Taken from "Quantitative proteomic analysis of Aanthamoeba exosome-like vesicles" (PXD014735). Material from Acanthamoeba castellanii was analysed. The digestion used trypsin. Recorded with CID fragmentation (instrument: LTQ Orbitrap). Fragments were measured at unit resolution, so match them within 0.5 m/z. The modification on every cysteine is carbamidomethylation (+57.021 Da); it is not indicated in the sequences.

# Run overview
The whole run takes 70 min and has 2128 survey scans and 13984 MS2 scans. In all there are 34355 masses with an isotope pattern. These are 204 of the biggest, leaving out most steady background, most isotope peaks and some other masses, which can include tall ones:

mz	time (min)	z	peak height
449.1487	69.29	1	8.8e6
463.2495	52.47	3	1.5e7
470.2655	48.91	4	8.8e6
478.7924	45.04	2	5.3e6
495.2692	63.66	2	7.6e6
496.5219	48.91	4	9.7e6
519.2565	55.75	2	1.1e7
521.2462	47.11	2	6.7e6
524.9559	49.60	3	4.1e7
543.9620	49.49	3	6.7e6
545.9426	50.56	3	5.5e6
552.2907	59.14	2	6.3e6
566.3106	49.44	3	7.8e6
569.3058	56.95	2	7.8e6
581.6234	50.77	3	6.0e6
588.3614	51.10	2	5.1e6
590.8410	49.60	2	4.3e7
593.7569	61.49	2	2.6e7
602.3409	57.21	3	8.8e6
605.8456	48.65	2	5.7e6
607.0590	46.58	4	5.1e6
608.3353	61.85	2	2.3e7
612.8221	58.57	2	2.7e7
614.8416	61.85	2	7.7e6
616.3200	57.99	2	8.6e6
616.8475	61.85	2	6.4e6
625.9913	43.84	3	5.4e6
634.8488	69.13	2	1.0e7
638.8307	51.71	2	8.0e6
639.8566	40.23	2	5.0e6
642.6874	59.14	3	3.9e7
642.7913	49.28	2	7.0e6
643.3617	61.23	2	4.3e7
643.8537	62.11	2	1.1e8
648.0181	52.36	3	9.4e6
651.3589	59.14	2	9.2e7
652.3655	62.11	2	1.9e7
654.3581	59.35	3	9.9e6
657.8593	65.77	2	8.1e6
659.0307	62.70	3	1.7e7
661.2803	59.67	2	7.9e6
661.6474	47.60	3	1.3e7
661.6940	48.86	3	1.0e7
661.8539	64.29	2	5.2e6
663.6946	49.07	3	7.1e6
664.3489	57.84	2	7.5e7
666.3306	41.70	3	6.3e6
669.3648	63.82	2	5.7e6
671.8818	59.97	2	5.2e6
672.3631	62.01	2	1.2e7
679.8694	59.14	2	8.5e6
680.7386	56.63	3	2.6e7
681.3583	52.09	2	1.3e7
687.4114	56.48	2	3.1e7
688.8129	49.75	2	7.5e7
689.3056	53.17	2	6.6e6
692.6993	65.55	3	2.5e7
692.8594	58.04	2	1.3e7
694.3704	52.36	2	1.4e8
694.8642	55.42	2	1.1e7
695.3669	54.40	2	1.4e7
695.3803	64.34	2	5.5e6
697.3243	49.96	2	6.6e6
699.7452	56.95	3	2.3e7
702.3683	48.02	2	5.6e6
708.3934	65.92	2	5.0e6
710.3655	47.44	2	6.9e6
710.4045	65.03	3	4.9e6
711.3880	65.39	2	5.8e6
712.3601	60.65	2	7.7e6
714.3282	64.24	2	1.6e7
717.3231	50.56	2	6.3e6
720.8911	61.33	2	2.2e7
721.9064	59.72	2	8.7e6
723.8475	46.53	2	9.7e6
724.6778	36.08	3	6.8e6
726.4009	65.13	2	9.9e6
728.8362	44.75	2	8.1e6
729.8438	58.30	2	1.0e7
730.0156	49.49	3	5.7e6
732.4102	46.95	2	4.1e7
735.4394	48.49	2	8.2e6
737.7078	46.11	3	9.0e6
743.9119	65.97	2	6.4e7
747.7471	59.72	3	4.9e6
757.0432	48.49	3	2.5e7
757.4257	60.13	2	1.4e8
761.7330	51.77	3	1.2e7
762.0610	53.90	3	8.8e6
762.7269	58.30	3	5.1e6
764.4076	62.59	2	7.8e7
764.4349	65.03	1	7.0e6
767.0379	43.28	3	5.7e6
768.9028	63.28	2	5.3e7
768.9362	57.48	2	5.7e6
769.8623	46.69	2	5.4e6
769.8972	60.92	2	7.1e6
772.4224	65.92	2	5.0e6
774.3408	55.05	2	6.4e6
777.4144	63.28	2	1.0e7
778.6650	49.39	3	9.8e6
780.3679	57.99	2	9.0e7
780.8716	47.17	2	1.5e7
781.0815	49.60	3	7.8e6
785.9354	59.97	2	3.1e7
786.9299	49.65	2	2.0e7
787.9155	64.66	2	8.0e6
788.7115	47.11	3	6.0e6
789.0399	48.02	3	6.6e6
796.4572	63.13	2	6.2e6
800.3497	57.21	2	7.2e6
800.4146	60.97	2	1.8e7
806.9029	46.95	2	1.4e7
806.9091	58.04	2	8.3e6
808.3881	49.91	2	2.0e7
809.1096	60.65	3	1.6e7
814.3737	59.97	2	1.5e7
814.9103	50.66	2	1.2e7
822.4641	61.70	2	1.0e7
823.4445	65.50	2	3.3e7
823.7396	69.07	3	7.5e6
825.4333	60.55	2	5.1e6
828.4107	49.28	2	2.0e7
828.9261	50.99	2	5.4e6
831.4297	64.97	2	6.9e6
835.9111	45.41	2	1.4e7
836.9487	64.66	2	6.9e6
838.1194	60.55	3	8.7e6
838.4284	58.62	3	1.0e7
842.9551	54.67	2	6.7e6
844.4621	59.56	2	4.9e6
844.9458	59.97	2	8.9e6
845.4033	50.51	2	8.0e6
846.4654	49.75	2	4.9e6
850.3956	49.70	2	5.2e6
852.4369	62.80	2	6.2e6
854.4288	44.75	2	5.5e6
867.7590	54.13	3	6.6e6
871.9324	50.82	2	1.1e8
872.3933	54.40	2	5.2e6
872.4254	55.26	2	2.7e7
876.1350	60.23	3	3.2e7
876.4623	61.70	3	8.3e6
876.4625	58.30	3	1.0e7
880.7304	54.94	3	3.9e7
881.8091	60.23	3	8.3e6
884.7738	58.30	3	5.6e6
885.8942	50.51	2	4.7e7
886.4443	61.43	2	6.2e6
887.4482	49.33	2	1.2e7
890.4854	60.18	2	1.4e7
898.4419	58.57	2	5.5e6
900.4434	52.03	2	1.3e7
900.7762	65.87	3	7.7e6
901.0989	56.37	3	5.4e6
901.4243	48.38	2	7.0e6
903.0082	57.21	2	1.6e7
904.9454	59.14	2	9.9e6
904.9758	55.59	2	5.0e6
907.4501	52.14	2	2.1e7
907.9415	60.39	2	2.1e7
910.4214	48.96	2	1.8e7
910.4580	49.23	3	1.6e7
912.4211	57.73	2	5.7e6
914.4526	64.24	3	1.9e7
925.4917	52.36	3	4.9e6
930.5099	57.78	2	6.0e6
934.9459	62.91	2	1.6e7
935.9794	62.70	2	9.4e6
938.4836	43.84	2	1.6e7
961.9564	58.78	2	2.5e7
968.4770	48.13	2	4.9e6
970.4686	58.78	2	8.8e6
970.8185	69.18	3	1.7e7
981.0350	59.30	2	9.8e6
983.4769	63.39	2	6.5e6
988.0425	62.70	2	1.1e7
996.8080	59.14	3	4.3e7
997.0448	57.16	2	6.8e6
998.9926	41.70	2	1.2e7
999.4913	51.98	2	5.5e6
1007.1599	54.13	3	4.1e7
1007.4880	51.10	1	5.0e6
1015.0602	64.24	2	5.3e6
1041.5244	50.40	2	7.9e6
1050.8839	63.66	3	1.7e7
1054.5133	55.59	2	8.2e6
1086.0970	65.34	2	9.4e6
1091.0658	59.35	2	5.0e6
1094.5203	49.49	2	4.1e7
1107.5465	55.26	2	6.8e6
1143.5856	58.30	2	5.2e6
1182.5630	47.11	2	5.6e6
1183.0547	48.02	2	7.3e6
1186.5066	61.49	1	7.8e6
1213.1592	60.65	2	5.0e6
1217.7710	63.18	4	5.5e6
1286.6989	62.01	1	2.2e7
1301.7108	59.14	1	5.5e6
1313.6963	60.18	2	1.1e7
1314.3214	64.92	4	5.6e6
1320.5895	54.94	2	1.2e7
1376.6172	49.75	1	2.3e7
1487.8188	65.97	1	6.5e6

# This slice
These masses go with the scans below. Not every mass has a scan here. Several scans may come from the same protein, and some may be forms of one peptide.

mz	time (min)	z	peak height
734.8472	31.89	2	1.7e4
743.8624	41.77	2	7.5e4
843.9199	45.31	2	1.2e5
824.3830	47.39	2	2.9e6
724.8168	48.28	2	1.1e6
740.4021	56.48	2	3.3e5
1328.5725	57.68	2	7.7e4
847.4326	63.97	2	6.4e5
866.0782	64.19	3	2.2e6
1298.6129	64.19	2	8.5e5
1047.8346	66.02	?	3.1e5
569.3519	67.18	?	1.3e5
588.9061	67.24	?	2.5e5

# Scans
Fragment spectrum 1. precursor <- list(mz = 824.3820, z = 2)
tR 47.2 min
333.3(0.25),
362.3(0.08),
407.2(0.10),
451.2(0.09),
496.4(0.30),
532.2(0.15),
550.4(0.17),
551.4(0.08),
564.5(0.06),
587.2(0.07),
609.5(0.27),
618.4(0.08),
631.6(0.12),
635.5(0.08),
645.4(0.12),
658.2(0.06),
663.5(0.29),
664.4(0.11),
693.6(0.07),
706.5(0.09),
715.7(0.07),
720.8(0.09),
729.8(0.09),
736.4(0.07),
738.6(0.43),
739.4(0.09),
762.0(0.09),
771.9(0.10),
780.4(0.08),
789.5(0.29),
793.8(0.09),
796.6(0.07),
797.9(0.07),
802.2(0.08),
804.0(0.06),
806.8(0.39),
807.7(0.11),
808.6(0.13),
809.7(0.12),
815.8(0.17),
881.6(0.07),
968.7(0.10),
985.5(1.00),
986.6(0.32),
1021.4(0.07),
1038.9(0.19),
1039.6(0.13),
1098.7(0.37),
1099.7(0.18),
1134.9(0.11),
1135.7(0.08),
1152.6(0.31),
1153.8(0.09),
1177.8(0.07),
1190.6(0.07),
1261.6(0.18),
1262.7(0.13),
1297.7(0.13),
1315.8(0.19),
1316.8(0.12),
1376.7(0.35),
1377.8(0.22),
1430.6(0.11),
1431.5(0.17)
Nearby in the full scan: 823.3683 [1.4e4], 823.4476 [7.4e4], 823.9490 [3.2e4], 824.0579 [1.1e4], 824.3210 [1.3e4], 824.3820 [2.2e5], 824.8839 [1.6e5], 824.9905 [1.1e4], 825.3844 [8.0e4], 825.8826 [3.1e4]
Fragment annotation: [(333.3, "y3 +DKA"), (496.4, "y4 +Y"), (609.5, "y5 +L"), (738.6, "y6 +E"), (985.5, "y8 +CS"), (1098.7, "y9 +I"), (631.6, "y10²⁺ +Y"), (1376.7, "y11 +D"), (550.4, "b5"), (663.5, "b6 +I"), (1039.6, "b9 +CSE"), (1152.6, "b10 +L"), (1315.8, "b11 +Y"), (1430.6, "b12 +D"), (645.4, "b6-H2O"), (1297.7, "b11-H2O"), (635.5, "a6"), (815.8, "precursor-H2O²⁺"), (551.4, "b5+i"), (664.4, "b6+i"), (739.4, "y6+i"), (986.6, "y8+i"), (1099.7, "y9+i"), (1153.8, "b10+i"), (1316.8, "b11+i"), (1377.8, "y11+i")]
ID: TAVDYICSELYDKA
Certainty: 99%
Other possibilities: -
Source protein: Uncharacterized protein (ACA1_114830, L8H5V4)

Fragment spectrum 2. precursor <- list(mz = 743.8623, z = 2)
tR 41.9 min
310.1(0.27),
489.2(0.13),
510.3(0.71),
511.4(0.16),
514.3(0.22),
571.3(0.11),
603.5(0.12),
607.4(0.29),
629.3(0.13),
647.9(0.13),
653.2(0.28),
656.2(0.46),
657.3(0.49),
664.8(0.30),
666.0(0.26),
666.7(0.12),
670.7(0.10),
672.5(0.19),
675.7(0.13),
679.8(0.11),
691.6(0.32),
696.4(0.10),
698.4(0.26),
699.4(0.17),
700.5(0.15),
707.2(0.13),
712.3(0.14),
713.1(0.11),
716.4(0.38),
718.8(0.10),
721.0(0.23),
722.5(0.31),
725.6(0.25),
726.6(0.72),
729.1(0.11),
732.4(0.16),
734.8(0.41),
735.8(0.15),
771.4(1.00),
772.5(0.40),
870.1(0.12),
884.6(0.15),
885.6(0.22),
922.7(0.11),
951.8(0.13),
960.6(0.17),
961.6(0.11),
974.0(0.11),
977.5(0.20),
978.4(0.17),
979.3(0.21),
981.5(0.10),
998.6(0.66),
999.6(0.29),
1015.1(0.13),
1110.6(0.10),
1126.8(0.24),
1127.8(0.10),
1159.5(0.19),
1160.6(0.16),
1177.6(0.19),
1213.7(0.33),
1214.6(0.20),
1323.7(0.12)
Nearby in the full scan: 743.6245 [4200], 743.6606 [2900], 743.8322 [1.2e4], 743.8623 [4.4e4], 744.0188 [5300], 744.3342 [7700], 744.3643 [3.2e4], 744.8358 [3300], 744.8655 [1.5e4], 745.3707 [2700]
Fragment annotation: [(310.1, "y2 +YK"), (510.3, "y4 +SI"), (657.3, "y5 +F"), (771.4, "y6 +N"), (884.6, "y7 +L"), (998.6, "y8 +N"), (1213.7, "y10 +SQ"), (607.4, "y10²⁺"), (664.8, "y11²⁺ +D"), (489.2, "b5"), (716.4, "b7 +NL"), (977.5, "b9 +NF"), (1177.6, "b11 +SI"), (981.5, "y8-NH3"), (698.4, "b7-H2O"), (1159.5, "b11-H2O"), (1323.7, "b12-NH3"), (734.8, "precursor-H2O²⁺"), (511.4, "y4+i"), (772.5, "y6+i"), (999.6, "y8+i"), (1214.6, "y10+i")]
ID: SADSQNLNFSIYK
Certainty: 99%
Other possibilities: -
Source protein: Uncharacterized protein (ACA1_114830, L8H5V4)

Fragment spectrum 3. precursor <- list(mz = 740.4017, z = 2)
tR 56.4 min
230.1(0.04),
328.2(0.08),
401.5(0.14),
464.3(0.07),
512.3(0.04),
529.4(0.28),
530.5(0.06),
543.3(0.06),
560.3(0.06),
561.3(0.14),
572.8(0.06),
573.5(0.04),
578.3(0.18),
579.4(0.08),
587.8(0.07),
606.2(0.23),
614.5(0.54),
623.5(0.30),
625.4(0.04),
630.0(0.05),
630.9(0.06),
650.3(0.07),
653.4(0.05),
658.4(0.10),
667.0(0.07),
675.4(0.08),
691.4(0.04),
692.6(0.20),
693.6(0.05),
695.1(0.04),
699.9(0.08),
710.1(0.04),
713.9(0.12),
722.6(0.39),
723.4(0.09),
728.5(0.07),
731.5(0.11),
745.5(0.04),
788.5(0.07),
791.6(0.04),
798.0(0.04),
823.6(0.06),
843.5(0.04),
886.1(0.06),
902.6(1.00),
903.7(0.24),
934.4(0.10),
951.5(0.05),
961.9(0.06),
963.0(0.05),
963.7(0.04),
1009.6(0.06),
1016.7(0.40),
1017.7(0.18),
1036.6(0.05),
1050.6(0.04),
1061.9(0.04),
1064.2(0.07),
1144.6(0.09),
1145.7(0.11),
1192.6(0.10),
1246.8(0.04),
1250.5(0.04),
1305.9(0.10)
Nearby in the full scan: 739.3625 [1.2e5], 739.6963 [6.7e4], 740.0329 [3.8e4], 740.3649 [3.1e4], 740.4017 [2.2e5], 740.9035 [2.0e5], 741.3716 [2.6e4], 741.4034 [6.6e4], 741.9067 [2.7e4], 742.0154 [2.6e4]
Fragment annotation: [(401.5, "y3 +LIR"), (529.4, "y4 +Q"), (692.6, "y5 +Y"), (902.6, "y7 +PL"), (1016.7, "y8 +N"), (1144.6, "y9 +Q"), (623.5, "y10²⁺ +T"), (667.0, "y11²⁺ +S"), (464.3, "b4"), (578.3, "b5 +N"), (951.5, "b8 +PLY"), (1192.6, "b10 +QL"), (1305.9, "b11 +I"), (614.5, "y10-H2O²⁺"), (560.3, "b5-H2O"), (561.3, "b5-NH3"), (658.4, "b6-NH3"), (934.4, "b8-NH3"), (675.4, "b6 or y5-NH3"), (731.5, "precursor-H2O²⁺"), (530.5, "y4+i"), (579.4, "b5+i"), (693.6, "y5+i"), (903.7, "y7+i"), (1017.7, "y8+i")]
ID: FSTQNPLYQLIR
Certainty: 99%
Other possibilities: -
Source protein: alpha-amylase (ACA1_295390, L8HIM5)

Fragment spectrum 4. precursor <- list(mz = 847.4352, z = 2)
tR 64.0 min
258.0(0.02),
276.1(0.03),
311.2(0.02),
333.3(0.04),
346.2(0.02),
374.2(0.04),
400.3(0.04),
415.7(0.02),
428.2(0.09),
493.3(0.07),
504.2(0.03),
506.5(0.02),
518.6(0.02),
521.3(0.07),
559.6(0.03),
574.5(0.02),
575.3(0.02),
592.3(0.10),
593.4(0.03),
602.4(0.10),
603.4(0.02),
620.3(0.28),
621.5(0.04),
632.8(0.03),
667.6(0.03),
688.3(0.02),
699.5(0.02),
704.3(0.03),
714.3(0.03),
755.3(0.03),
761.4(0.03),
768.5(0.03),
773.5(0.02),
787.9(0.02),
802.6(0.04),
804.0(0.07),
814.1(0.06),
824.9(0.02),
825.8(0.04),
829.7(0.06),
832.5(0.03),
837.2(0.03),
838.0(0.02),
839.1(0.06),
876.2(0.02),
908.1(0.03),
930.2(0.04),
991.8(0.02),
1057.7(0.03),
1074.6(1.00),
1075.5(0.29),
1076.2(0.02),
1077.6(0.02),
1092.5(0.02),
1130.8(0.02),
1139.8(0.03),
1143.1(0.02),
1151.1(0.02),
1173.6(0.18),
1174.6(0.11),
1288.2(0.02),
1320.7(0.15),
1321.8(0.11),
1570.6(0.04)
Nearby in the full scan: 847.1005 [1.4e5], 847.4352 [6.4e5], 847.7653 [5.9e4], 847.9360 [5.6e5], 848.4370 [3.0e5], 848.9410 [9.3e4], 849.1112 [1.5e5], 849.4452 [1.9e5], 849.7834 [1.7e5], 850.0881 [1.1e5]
Fragment annotation: [(602.4, "y5"), (1074.6, "y9"), (1320.7, "y11 +FV"), (374.2, "b4"), (521.3, "b5 +F"), (620.3, "b6 +V"), (1092.5, "b10"), (699.5, "b7-H2O"), (346.2, "a4"), (493.3, "a5"), (592.3, "a6"), (1173.6, "y10 or b11-H2O"), (603.4, "y5+i"), (621.5, "b6+i"), (1075.5, "y9+i"), (1321.8, "y11+i")]
ID: CGGVFVPFDIVNELK
Certainty: 90%
Other possibilities: -
Source protein: Uncharacterized protein (ACA1_114830, L8H5V4)

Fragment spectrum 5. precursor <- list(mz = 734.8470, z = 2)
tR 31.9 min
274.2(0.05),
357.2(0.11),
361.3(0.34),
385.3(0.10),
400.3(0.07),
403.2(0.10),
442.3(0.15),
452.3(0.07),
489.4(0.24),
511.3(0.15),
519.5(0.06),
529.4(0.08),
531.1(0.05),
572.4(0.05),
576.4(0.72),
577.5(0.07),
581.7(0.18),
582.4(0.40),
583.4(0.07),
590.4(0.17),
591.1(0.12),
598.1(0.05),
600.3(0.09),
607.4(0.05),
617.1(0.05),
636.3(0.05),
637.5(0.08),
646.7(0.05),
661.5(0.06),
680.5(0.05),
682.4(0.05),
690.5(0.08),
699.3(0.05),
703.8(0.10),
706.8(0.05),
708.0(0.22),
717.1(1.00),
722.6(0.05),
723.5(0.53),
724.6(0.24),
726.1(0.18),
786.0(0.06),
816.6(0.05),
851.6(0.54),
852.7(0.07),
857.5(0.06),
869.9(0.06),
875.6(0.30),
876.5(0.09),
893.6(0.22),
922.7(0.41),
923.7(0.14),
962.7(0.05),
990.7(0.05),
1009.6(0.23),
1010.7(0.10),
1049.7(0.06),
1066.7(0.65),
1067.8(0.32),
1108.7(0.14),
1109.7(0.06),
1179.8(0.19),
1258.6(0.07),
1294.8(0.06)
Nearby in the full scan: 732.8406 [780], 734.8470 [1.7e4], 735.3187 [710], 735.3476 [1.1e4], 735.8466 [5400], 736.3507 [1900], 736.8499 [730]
Fragment annotation: [(274.2, "y2 +VR"), (361.3, "y3 +S"), (489.4, "y4 +Q"), (576.4, "y5 +S"), (723.5, "y6 +F"), (851.6, "y7 +Q"), (922.7, "y8 +A"), (1009.6, "y9 +S"), (1066.7, "y10 +G"), (1179.8, "y11 +I"), (893.6, "b8"), (1108.7, "b10 +SQ"), (1294.8, "b12 +SV"), (1049.7, "y10-NH3"), (581.7, "y11-H2O²⁺"), (385.3, "b3-H2O"), (442.3, "b4-H2O"), (529.4, "b5-H2O"), (962.7, "b9-H2O"), (519.5, "a5"), (590.4, "a6 or y11²⁺"), (726.1, "precursor-H2O²⁺"), (577.5, "y5+i"), (724.6, "y6+i"), (852.7, "y7+i"), (923.7, "y8+i"), (1010.7, "y9+i"), (1067.8, "y10+i"), (1109.7, "b10+i")]
ID: ECIGSAQFSQSVR
Certainty: 99%
Other possibilities: -
Source protein: FGGAP repeat domain containing protein (ACA1_143780, L8HH27)

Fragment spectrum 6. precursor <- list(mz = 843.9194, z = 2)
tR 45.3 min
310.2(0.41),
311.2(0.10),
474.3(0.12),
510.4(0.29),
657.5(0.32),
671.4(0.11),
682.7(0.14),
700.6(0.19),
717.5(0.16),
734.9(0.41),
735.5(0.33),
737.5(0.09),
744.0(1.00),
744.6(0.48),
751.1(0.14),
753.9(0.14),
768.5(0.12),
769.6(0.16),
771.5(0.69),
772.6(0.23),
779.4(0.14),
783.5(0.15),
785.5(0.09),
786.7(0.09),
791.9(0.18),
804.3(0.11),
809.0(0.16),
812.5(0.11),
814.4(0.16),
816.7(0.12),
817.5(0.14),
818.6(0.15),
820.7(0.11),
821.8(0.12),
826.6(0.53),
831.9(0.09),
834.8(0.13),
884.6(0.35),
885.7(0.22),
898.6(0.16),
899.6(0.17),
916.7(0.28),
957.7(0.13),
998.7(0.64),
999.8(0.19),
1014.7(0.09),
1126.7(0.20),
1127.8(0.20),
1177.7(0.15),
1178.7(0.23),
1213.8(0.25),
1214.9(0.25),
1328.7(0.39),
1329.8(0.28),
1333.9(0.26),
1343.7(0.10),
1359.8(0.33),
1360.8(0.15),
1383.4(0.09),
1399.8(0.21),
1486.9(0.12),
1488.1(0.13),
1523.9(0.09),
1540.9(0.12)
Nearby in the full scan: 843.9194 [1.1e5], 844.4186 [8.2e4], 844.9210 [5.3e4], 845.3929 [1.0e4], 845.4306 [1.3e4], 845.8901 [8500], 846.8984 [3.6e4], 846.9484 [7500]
Relative to scan 2, this peptide measures about 200.11 Da heavier. The peaks in common include scan 2's y2, y4, y5, y6, y7, y8 and y10. Moved by the same mass: that scan's b7 to 916.7 (b9 here), b9 to 1177.7 (b11 here).
Fragment annotation: [(310.2, "y2 +YK"), (510.4, "y4 +SI"), (657.5, "y5 +F"), (771.5, "y6 +N"), (884.6, "y7 +L"), (998.7, "y8 +N"), (1126.7, "y9 +Q"), (1213.8, "y10 +S"), (1328.7, "y11 +D"), (1399.8, "y12 +A"), (700.6, "y12²⁺"), (1486.9, "y13 +S"), (744.0, "y13²⁺"), (474.3, "b5"), (916.7, "b9"), (1177.7, "b11 +NF"), (1540.9, "b14 +SIY"), (671.4, "b7-H2O"), (785.5, "b8-H2O"), (898.6, "b9-H2O"), (899.6, "b9-NH3"), (1359.8, "b13-H2O"), (772.6, "y6+i"), (885.7, "y7+i"), (999.8, "y8+i"), (1329.8, "y11+i"), (1360.8, "b13-H2O+i"), (1488.1, "y13+i")]
ID: SISADSQNLNFSIYK
Certainty: 99%
Other possibilities: -
Source protein: Uncharacterized protein (ACA1_114830, L8H5V4)

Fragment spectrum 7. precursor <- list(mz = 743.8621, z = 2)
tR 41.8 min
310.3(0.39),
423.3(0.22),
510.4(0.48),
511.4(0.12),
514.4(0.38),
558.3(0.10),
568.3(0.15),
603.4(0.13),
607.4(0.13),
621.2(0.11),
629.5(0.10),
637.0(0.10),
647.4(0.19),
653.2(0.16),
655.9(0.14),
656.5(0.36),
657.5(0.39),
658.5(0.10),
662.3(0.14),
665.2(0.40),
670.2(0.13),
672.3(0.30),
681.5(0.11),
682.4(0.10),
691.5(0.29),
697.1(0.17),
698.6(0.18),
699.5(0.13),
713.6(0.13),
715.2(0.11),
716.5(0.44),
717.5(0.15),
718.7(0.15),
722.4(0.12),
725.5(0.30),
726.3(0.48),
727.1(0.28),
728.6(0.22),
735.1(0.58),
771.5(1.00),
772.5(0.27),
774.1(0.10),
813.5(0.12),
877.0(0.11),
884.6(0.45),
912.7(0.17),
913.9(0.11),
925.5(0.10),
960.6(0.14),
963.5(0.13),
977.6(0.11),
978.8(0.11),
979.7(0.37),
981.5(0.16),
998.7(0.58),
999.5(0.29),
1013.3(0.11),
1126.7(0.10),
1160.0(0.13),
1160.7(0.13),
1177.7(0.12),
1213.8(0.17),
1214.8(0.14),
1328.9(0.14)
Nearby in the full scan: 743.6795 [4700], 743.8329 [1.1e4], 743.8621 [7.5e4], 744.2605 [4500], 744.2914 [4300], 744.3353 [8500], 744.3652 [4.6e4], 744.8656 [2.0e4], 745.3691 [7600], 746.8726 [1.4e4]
Same precursor as scan 2 and at about the same time. The peaks in common include scan 2's y4, y5, y6, y7, y8, y10, y10²⁺ and y11²⁺.
Fragment annotation: [(310.3, "y2 +YK"), (423.3, "y3 +I"), (510.4, "y4 +S"), (657.5, "y5 +F"), (771.5, "y6 +N"), (884.6, "y7 +L"), (998.7, "y8 +N"), (1126.7, "y9 +Q"), (1213.8, "y10 +S"), (607.4, "y10²⁺"), (1328.9, "y11 +D"), (665.2, "y11²⁺"), (603.4, "b6"), (716.5, "b7 +L"), (977.6, "b9 +NF"), (1177.7, "b11 +SI"), (813.5, "b8-NH3"), (960.6, "b9-NH3"), (1160.7, "b11-NH3"), (735.1, "precursor-H2O²⁺"), (511.4, "y4+i"), (658.5, "y5+i"), (717.5, "b7+i"), (772.5, "y6+i"), (999.5, "y8+i"), (1214.8, "y10+i")]
ID: SADSQNLNFSIYK
Certainty: 99%
Other possibilities: -
Source protein: Uncharacterized protein (ACA1_114830, L8H5V4)

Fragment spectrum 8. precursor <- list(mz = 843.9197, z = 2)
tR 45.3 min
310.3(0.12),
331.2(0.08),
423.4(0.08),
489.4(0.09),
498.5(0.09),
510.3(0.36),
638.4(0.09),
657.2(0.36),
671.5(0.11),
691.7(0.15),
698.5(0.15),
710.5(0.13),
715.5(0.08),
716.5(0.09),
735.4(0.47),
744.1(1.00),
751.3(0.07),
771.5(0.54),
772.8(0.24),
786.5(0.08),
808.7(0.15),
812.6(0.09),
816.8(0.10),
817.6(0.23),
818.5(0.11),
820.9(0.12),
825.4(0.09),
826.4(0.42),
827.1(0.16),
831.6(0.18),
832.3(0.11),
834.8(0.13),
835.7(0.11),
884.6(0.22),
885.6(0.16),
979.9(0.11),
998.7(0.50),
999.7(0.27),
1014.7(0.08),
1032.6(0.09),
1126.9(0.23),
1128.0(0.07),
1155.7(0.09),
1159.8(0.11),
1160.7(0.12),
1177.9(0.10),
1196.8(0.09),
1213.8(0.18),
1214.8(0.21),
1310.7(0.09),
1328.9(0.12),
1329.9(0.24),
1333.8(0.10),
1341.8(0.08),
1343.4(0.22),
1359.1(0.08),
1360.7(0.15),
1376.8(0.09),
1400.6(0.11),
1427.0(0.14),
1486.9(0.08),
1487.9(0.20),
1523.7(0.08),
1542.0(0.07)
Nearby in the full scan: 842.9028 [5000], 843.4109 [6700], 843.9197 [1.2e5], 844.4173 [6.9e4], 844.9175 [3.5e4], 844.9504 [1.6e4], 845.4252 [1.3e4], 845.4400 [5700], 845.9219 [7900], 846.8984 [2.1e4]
The same precursor as scan 6 and at about the same time. The peaks in common include scan 6's y4, y6, y7, y8, y10, y11, y13 and y13²⁺.
Fragment annotation: [(310.3, "y2 +YK"), (423.4, "y3 +I"), (510.3, "y4 +S"), (771.5, "y6 +NF"), (884.6, "y7 +L"), (998.7, "y8 +N"), (1213.8, "y10 +SQ"), (1328.9, "y11 +D"), (1486.9, "y13 +SA"), (744.1, "y13²⁺"), (1310.7, "y11-H2O"), (671.5, "b7-H2O"), (786.5, "b8-NH3"), (1160.7, "b11-NH3"), (1360.7, "b13-NH3"), (331.2, "a4"), (999.7, "y8+i")]
ID: SISADSQNLNFSIYK
Certainty: 99%
Other possibilities: -
Source protein: Uncharacterized protein (ACA1_114830, L8H5V4)

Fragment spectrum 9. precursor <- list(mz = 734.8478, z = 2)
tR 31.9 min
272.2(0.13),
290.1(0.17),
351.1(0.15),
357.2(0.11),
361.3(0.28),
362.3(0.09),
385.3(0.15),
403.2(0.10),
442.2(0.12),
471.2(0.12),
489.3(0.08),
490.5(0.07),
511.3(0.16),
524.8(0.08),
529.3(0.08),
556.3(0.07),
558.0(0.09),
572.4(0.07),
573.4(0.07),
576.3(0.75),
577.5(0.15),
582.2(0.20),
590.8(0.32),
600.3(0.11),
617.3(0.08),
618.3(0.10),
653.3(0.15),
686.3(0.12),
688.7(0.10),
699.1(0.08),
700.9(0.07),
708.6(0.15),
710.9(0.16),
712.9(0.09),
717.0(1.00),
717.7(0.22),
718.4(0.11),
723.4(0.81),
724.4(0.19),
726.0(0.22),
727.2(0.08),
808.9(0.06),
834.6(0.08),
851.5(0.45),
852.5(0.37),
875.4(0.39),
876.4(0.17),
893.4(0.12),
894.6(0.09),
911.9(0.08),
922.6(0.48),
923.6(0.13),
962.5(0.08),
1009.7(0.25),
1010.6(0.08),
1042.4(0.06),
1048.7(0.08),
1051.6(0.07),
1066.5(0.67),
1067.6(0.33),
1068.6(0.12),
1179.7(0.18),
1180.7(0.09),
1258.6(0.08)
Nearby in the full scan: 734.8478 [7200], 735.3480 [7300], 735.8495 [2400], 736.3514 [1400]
The same precursor as scan 5 and at about the same time. Shared peaks include that scan's y4, y5, y6, y7, y8, y9, y10 and y11.
Fragment annotation: [(361.3, "y3 +SVR"), (489.3, "y4 +Q"), (576.3, "y5 +S"), (723.4, "y6 +F"), (851.5, "y7 +Q"), (922.6, "y8 +A"), (1009.7, "y9 +S"), (1066.5, "y10 +G"), (1179.7, "y11 +I"), (590.8, "y11²⁺"), (290.1, "b2 +EC"), (403.2, "b3 +I"), (618.3, "b6 +GSA"), (893.4, "b8 +QF"), (471.2, "y4-H2O"), (834.6, "y7-NH3"), (272.2, "b2-H2O"), (385.3, "b3-H2O"), (442.2, "b4-H2O"), (529.3, "b5-H2O"), (600.3, "b6-H2O"), (875.4, "b8-H2O"), (962.5, "b9-H2O"), (718.4, "a7"), (726.0, "precursor-H2O²⁺"), (362.3, "y3+i"), (577.5, "y5+i"), (724.4, "y6+i"), (876.4, "b8-H2O+i"), (923.6, "y8+i"), (1010.6, "y9+i"), (1067.6, "y10+i"), (1180.7, "y11+i")]
ID: ECIGSAQFSQSVR
Certainty: 99%
Other possibilities: -
Source protein: FGGAP repeat domain containing protein (ACA1_143780, L8HH27)

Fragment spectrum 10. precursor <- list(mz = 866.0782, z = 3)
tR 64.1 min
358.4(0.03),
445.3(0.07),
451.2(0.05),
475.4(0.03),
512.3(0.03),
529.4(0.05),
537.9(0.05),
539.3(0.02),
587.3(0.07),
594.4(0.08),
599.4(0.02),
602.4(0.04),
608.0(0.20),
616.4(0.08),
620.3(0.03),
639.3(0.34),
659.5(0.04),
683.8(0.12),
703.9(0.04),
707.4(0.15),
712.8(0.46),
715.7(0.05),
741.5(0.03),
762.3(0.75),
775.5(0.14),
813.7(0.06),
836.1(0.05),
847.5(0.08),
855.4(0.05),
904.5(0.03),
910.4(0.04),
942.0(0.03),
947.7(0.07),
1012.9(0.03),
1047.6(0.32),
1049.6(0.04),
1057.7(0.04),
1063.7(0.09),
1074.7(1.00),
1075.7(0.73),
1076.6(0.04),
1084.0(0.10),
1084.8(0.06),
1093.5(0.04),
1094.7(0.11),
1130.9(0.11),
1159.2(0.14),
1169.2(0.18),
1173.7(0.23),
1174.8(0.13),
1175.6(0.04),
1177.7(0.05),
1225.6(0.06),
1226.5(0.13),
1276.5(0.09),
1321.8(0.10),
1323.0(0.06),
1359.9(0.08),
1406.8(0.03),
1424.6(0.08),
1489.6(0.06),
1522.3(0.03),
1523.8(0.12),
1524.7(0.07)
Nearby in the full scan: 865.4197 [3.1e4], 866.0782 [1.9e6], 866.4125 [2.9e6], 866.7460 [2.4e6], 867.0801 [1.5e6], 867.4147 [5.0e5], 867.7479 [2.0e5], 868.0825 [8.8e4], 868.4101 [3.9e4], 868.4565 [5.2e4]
Against scan 4, the neutral mass is about 902.36 Da heavier. The peaks in common include scan 4's y5 and y9. Moved by the same mass: that scan's b4 to 1276.5 (b12 here).
Fragment annotation: [(602.4, "y5"), (358.4, "y6²⁺ +I"), (1074.7, "y9 +PFD"), (537.9, "y9²⁺"), (1173.7, "y10 +V"), (847.5, "y15²⁺"), (1084.0, "y19²⁺"), (775.5, "b7"), (1063.7, "b9 +QC"), (1276.5, "b12 +GGV"), (762.3, "b14²⁺ +FV"), (1047.6, "b19²⁺"), (1169.2, "b21²⁺ +NE"), (1225.6, "b22²⁺ +L"), (1057.7, "y9-NH3"), (1075.7, "y9+i"), (1174.8, "y10+i")]
ID: DSNLCNAQCGGVFVPFDIVNELK
Certainty: 99%
Other possibilities: -
Source protein: Uncharacterized protein (ACA1_114830, L8H5V4)

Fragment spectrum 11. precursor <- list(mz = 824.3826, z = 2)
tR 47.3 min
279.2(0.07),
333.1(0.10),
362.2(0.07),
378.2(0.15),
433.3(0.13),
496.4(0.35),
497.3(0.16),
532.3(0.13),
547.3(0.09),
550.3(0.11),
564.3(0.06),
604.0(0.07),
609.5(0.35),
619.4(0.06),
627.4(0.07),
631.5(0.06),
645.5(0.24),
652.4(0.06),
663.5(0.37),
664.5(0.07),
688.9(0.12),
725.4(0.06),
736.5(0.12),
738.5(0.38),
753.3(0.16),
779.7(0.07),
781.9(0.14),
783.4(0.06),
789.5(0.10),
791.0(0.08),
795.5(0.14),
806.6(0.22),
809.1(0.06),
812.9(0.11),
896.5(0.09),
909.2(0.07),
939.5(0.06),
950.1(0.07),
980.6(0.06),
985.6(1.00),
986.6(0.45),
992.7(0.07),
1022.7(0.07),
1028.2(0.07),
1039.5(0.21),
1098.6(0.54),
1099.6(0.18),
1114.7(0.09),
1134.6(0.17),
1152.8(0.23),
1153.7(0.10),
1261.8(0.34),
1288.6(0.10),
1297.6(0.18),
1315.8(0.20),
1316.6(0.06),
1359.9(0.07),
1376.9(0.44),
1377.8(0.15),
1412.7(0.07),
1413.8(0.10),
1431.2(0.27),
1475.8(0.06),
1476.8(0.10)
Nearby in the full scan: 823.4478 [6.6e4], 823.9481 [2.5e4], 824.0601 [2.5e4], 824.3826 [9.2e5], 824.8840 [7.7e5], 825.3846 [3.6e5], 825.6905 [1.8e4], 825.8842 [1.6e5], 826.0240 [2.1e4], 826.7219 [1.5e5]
Same precursor as scan 1 and at about the same time. Shared peaks include that scan's b11, y4, y5, y6, y8, y9, y10²⁺ and y11.
Fragment annotation: [(496.4, "y4"), (609.5, "y5 +L"), (738.5, "y6 +E"), (985.6, "y8 +CS"), (1098.6, "y9 +I"), (1261.8, "y10 +Y"), (631.5, "y10²⁺"), (1376.9, "y11 +D"), (688.9, "y11²⁺"), (1475.8, "y12 +V"), (663.5, "b6"), (1039.5, "b9 +CSE"), (1152.8, "b10 +L"), (1315.8, "b11 +Y"), (1359.9, "y11-NH3"), (532.3, "b5-H2O"), (645.5, "b6-H2O"), (1134.6, "b10-H2O"), (1297.6, "b11-H2O"), (1412.7, "b12-H2O"), (795.5, "a7"), (550.3, "b5 or y9²⁺"), (664.5, "b6+i"), (986.6, "y8+i"), (1099.6, "y9+i"), (1153.7, "b10+i"), (1316.6, "b11+i"), (1377.8, "y11+i")]
ID: TAVDYICSELYDKA
Certainty: 99%
Other possibilities: -
Source protein: Uncharacterized protein (ACA1_114830, L8H5V4)

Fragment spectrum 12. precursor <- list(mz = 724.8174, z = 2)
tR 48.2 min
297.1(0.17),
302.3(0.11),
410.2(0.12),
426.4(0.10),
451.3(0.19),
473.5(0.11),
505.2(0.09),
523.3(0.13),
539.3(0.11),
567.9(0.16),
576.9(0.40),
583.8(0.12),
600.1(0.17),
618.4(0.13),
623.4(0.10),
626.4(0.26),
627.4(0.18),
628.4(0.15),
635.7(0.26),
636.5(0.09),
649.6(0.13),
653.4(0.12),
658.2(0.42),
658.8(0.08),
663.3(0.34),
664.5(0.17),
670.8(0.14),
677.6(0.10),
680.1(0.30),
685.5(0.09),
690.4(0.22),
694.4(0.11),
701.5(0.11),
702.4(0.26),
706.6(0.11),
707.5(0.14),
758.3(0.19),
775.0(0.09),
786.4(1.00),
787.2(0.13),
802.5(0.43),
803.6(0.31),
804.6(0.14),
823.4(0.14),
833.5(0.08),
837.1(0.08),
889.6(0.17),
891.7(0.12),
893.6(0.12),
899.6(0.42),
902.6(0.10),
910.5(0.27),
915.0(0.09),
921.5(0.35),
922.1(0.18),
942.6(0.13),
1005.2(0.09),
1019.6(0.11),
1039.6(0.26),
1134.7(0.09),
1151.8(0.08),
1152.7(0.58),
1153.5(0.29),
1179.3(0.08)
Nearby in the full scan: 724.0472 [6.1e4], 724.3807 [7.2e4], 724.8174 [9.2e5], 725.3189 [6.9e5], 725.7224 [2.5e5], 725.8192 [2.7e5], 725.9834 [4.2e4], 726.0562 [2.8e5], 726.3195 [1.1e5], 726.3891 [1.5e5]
Against scan 1, this peptide measures about 199.13 Da lighter. Shared peaks include scan 1's b6, b9 and b10. Shifted by that mass: scan 1's y4 to 297.1 (y2 here), y5 to 410.2 (y3 here), y6 to 539.3 (y4 here), y8 to 786.4 (y6 here), y9 to 899.6 (y7 here).
Fragment annotation: [(297.1, "y2 +YD"), (410.2, "y3 +L"), (539.3, "y4 +E"), (626.4, "y5 +S"), (786.4, "y6 +C"), (899.6, "y7 +I"), (663.3, "b6"), (823.4, "b7 +C"), (910.5, "b8 +S"), (1039.6, "b9 +E"), (1152.7, "b10 +L"), (1134.7, "b10-H2O"), (664.5, "b6+i"), (1153.5, "b10+i")]
ID: TAVDYICSELYD
Certainty: 99%
Other possibilities: -
Source protein: Uncharacterized protein (ACA1_114830, L8H5V4)

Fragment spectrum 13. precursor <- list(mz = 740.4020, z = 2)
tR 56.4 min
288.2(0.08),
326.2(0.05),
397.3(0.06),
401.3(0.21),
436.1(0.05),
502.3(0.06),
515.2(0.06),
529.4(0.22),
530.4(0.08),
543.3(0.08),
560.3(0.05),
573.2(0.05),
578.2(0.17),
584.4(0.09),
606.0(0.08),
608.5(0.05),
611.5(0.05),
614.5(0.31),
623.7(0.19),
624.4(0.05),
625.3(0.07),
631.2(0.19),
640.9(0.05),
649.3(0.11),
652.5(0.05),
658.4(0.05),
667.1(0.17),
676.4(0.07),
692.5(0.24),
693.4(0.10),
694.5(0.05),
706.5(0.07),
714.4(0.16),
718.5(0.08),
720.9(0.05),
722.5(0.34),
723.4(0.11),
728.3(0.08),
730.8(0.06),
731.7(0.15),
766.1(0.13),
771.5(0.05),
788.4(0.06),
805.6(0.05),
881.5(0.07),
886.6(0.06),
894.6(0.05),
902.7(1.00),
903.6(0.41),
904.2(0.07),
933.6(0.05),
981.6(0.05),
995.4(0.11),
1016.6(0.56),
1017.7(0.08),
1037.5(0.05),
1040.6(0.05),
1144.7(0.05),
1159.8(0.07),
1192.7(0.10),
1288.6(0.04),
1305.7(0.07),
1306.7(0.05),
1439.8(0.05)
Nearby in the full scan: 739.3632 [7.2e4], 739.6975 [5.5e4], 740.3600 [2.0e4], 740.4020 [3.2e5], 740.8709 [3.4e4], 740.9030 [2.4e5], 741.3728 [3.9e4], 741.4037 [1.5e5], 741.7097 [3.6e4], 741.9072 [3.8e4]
Same precursor as scan 3 and at about the same time. The peaks in common include that scan's y3, y4, y5, y7, y8, y9, y10²⁺ and y11²⁺.
Fragment annotation: [(288.2, "y2 +IR"), (401.3, "y3 +L"), (529.4, "y4 +Q"), (692.5, "y5 +Y"), (805.6, "y6 +L"), (902.7, "y7 +P"), (1016.6, "y8 +N"), (1144.7, "y9 +Q"), (623.7, "y10²⁺ +T"), (667.1, "y11²⁺ +S"), (578.2, "b5"), (788.4, "b7 +PL"), (1192.7, "b10 +YQL"), (1305.7, "b11 +I"), (614.5, "y10-H2O²⁺"), (560.3, "b5-H2O"), (771.5, "b7-NH3"), (933.6, "b8-H2O"), (1288.6, "b11-NH3"), (436.1, "a4"), (731.7, "precursor-H2O²⁺"), (530.4, "y4+i"), (693.4, "y5+i"), (903.6, "y7+i"), (1017.7, "y8+i"), (1306.7, "b11+i")]
ID: FSTQNPLYQLIR
Certainty: 99%
Other possibilities: -
Source protein: alpha-amylase (ACA1_295390, L8HIM5)

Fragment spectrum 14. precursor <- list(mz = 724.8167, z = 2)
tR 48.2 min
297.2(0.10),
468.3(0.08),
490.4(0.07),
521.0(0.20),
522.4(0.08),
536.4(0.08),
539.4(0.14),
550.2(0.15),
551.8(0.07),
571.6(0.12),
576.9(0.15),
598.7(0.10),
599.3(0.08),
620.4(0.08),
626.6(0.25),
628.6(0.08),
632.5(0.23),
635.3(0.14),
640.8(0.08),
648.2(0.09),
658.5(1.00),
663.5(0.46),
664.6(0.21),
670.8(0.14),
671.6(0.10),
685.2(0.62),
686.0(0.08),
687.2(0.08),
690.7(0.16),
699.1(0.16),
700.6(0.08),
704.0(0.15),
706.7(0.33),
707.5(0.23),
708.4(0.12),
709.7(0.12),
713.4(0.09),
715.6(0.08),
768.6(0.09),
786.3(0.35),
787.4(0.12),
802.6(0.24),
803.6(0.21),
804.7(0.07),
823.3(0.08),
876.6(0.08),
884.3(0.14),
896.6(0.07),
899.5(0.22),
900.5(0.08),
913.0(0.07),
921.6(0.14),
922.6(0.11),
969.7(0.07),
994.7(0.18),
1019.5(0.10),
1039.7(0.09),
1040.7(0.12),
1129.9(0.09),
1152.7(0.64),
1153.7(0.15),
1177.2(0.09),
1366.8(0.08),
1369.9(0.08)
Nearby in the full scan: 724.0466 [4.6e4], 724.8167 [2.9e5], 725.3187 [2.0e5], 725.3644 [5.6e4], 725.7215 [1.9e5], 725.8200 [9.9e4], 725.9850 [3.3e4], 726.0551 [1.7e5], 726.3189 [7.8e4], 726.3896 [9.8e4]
The same precursor as scan 12 and at about the same time. Recurring here: scan 12's b7, b9, b10, y2, y4, y5, y6 and y7.
Fragment annotation: [(297.2, "y2 +YD"), (539.4, "y4 +EL"), (626.6, "y5 +S"), (786.3, "y6 +C"), (899.5, "y7 +I"), (550.2, "b5"), (663.5, "b6 +I"), (823.3, "b7 +C"), (1039.7, "b9 +SE"), (1152.7, "b10 +L"), (522.4, "a5"), (664.6, "b6+i"), (787.4, "y6+i"), (900.5, "y7+i"), (1153.7, "b10+i")]
ID: TAVDYICSELYD
Certainty: 99%
Other possibilities: -
Source protein: Uncharacterized protein (ACA1_114830, L8H5V4)

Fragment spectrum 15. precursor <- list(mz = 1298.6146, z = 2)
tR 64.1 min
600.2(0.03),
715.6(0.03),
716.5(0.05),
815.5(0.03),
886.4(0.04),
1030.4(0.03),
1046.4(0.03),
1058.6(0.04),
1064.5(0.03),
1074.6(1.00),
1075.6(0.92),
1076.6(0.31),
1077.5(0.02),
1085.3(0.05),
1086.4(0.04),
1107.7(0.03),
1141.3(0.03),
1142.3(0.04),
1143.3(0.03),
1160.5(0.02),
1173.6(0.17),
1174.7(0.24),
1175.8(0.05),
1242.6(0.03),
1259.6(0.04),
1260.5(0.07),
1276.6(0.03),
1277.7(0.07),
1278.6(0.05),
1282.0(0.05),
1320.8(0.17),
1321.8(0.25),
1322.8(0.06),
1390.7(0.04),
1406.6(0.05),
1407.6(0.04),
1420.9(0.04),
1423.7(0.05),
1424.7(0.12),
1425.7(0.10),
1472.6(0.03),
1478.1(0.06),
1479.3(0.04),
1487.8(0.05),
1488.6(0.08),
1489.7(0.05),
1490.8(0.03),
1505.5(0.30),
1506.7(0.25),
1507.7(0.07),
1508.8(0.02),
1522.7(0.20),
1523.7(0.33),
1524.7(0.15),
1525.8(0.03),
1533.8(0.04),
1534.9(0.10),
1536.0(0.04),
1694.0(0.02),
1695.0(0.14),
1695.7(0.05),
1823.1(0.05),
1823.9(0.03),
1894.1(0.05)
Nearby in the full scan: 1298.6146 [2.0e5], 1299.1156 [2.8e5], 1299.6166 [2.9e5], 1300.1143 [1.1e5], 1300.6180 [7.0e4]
Same neutral mass as scan 10, in a different charge state and at about the same time. Recurring here: that scan's b12, y9 and y10.
Fragment annotation: [(715.6, "y6"), (1074.6, "y9 +PFD"), (1173.6, "y10 +V"), (1320.8, "y11 +F"), (1533.8, "y14 +GGV"), (1694.0, "y15 +C"), (1276.6, "b12"), (1423.7, "b13 +F"), (1522.7, "b14 +V"), (886.4, "b8-NH3"), (1046.4, "b9-NH3"), (1160.5, "b11-NH3"), (1259.6, "b12-NH3"), (1406.6, "b13-NH3"), (1505.5, "b14-NH3"), (1407.6, "b13-NH3+i"), (1506.7, "b14-NH3+i")]
ID: DSNLCNAQCGGVFVPFDIVNELK
Certainty: 90%
Other possibilities: -
Source protein: Uncharacterized protein (ACA1_114830, L8H5V4)

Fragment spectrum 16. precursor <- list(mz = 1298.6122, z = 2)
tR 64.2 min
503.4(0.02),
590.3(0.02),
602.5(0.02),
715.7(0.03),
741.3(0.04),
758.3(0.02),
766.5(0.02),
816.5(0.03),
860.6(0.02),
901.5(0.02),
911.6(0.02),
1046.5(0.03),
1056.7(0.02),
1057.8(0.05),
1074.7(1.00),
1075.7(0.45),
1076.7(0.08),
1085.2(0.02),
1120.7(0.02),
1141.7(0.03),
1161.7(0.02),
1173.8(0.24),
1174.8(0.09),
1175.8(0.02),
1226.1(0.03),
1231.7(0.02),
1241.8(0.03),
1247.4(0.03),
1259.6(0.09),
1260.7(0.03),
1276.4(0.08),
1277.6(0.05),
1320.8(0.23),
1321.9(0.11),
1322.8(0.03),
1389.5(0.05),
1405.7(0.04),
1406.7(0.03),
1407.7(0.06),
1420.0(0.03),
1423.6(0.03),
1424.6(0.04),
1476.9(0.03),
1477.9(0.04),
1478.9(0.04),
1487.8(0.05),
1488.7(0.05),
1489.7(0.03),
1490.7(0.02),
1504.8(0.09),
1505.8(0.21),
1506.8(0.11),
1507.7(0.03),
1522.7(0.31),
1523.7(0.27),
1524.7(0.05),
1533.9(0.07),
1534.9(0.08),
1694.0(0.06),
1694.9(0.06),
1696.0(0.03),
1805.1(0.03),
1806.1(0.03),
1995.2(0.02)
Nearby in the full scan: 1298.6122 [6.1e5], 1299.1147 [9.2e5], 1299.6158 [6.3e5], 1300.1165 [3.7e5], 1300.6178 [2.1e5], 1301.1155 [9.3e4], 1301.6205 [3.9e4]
The same neutral mass as scan 10, at another charge and at about the same time. The peaks in common include that scan's b12, y5, y9 and y10.
Fragment annotation: [(503.4, "y4"), (602.5, "y5 +V"), (1074.7, "y9"), (1173.8, "y10 +V"), (1320.8, "y11 +F"), (1420.0, "y12 +V"), (1476.9, "y13 +G"), (1533.9, "y14 +G"), (1694.0, "y15 +C"), (911.6, "y16²⁺ +Q"), (590.3, "b5"), (1276.4, "b12"), (1423.6, "b13 +F"), (1522.7, "b14 +V"), (1056.7, "y9-H2O"), (1805.1, "y16-NH3"), (758.3, "b7-NH3"), (1046.5, "b9-NH3"), (1259.6, "b12-NH3"), (1405.7, "b13-H2O"), (1504.8, "b14-H2O"), (1505.8, "b14-NH3"), (1075.7, "y9+i"), (1174.8, "y10+i"), (1260.7, "b12-NH3+i"), (1277.6, "b12+i"), (1321.9, "y11+i"), (1424.6, "b13+i"), (1477.9, "y13+i"), (1506.8, "b14-NH3+i"), (1523.7, "b14+i"), (1534.9, "y14+i"), (1694.9, "y15+i"), (1806.1, "y16-NH3+i")]
ID: DSNLCNAQCGGVFVPFDIVNELK
Certainty: 99%
Other possibilities: -
Source protein: Uncharacterized protein (ACA1_114830, L8H5V4)

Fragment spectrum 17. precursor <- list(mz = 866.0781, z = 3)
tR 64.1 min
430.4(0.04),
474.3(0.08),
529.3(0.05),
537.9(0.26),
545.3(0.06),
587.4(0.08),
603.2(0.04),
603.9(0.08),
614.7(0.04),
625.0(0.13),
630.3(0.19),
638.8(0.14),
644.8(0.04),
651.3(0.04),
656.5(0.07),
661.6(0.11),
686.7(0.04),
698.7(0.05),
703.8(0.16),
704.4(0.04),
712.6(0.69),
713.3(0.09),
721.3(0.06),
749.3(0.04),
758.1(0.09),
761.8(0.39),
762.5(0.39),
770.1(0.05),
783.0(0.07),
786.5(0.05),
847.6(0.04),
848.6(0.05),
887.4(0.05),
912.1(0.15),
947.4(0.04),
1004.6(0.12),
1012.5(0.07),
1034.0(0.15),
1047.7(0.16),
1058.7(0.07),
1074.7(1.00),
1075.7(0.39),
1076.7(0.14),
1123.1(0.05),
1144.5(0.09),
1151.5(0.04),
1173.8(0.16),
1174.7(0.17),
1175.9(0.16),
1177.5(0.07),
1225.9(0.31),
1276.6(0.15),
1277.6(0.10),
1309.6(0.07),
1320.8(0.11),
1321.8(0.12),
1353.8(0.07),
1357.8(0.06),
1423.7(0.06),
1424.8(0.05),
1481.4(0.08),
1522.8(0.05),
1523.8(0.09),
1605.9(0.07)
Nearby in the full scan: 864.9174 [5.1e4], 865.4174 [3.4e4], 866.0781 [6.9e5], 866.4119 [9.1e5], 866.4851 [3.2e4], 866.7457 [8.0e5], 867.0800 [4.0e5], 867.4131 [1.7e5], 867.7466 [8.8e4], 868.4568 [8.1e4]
The same precursor as scan 10 and at about the same time. The peaks in common include that scan's b12, b19²⁺, b22²⁺, y9, y9²⁺, y10 and y15²⁺.
Fragment annotation: [(1074.7, "y9"), (537.9, "y9²⁺"), (1173.8, "y10 +V"), (587.4, "y10²⁺"), (1320.8, "y11 +F"), (847.6, "y15²⁺"), (430.4, "b4"), (704.4, "b6 +CN"), (1177.5, "b11"), (1276.6, "b12 +V"), (638.8, "b12²⁺"), (1423.7, "b13 +F"), (712.6, "b13²⁺"), (1522.8, "b14 +V"), (761.8, "b14²⁺"), (1047.7, "b19²⁺"), (1225.9, "b22²⁺ +NEL"), (1075.7, "y9+i"), (1277.6, "b12+i"), (1424.8, "b13+i")]
ID: DSNLCNAQCGGVFVPFDIVNELK
Certainty: 90%
Other possibilities: -
Source protein: Uncharacterized protein (ACA1_114830, L8H5V4)

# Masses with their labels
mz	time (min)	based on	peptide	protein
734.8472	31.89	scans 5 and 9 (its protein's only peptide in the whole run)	ECIGSAQFSQSVR	FGGAP repeat domain containing protein (L8HH27) (rests on one peptide)
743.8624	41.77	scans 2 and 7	SADSQNLNFSIYK	Uncharacterized protein (L8H5V4)
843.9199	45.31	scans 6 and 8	SISADSQNLNFSIYK	Uncharacterized protein (L8H5V4)
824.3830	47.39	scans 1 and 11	TAVDYICSELYDKA	Uncharacterized protein (L8H5V4)
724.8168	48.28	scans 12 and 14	TAVDYICSELYD	Uncharacterized protein (L8H5V4)
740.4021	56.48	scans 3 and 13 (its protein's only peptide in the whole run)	FSTQNPLYQLIR	alpha-amylase (L8HIM5) (rests on one peptide)
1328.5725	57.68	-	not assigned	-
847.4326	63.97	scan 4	CGGVFVPFDIVNELK	Uncharacterized protein (L8H5V4)
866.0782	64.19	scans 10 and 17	DSNLCNAQCGGVFVPFDIVNELK	Uncharacterized protein (L8H5V4)
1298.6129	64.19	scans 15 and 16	DSNLCNAQCGGVFVPFDIVNELK	Uncharacterized protein (L8H5V4)
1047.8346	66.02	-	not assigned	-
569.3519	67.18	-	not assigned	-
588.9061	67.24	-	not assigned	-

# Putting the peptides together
- Scans 1, 2, 4, 6, 7, 8, 10, 11, 12, 14, 15, 16 and 17: 6 peptides of Uncharacterized protein (ACA1_114830, L8H5V4). These scans cover residues 74-111 and 127-140 of its 141 residues.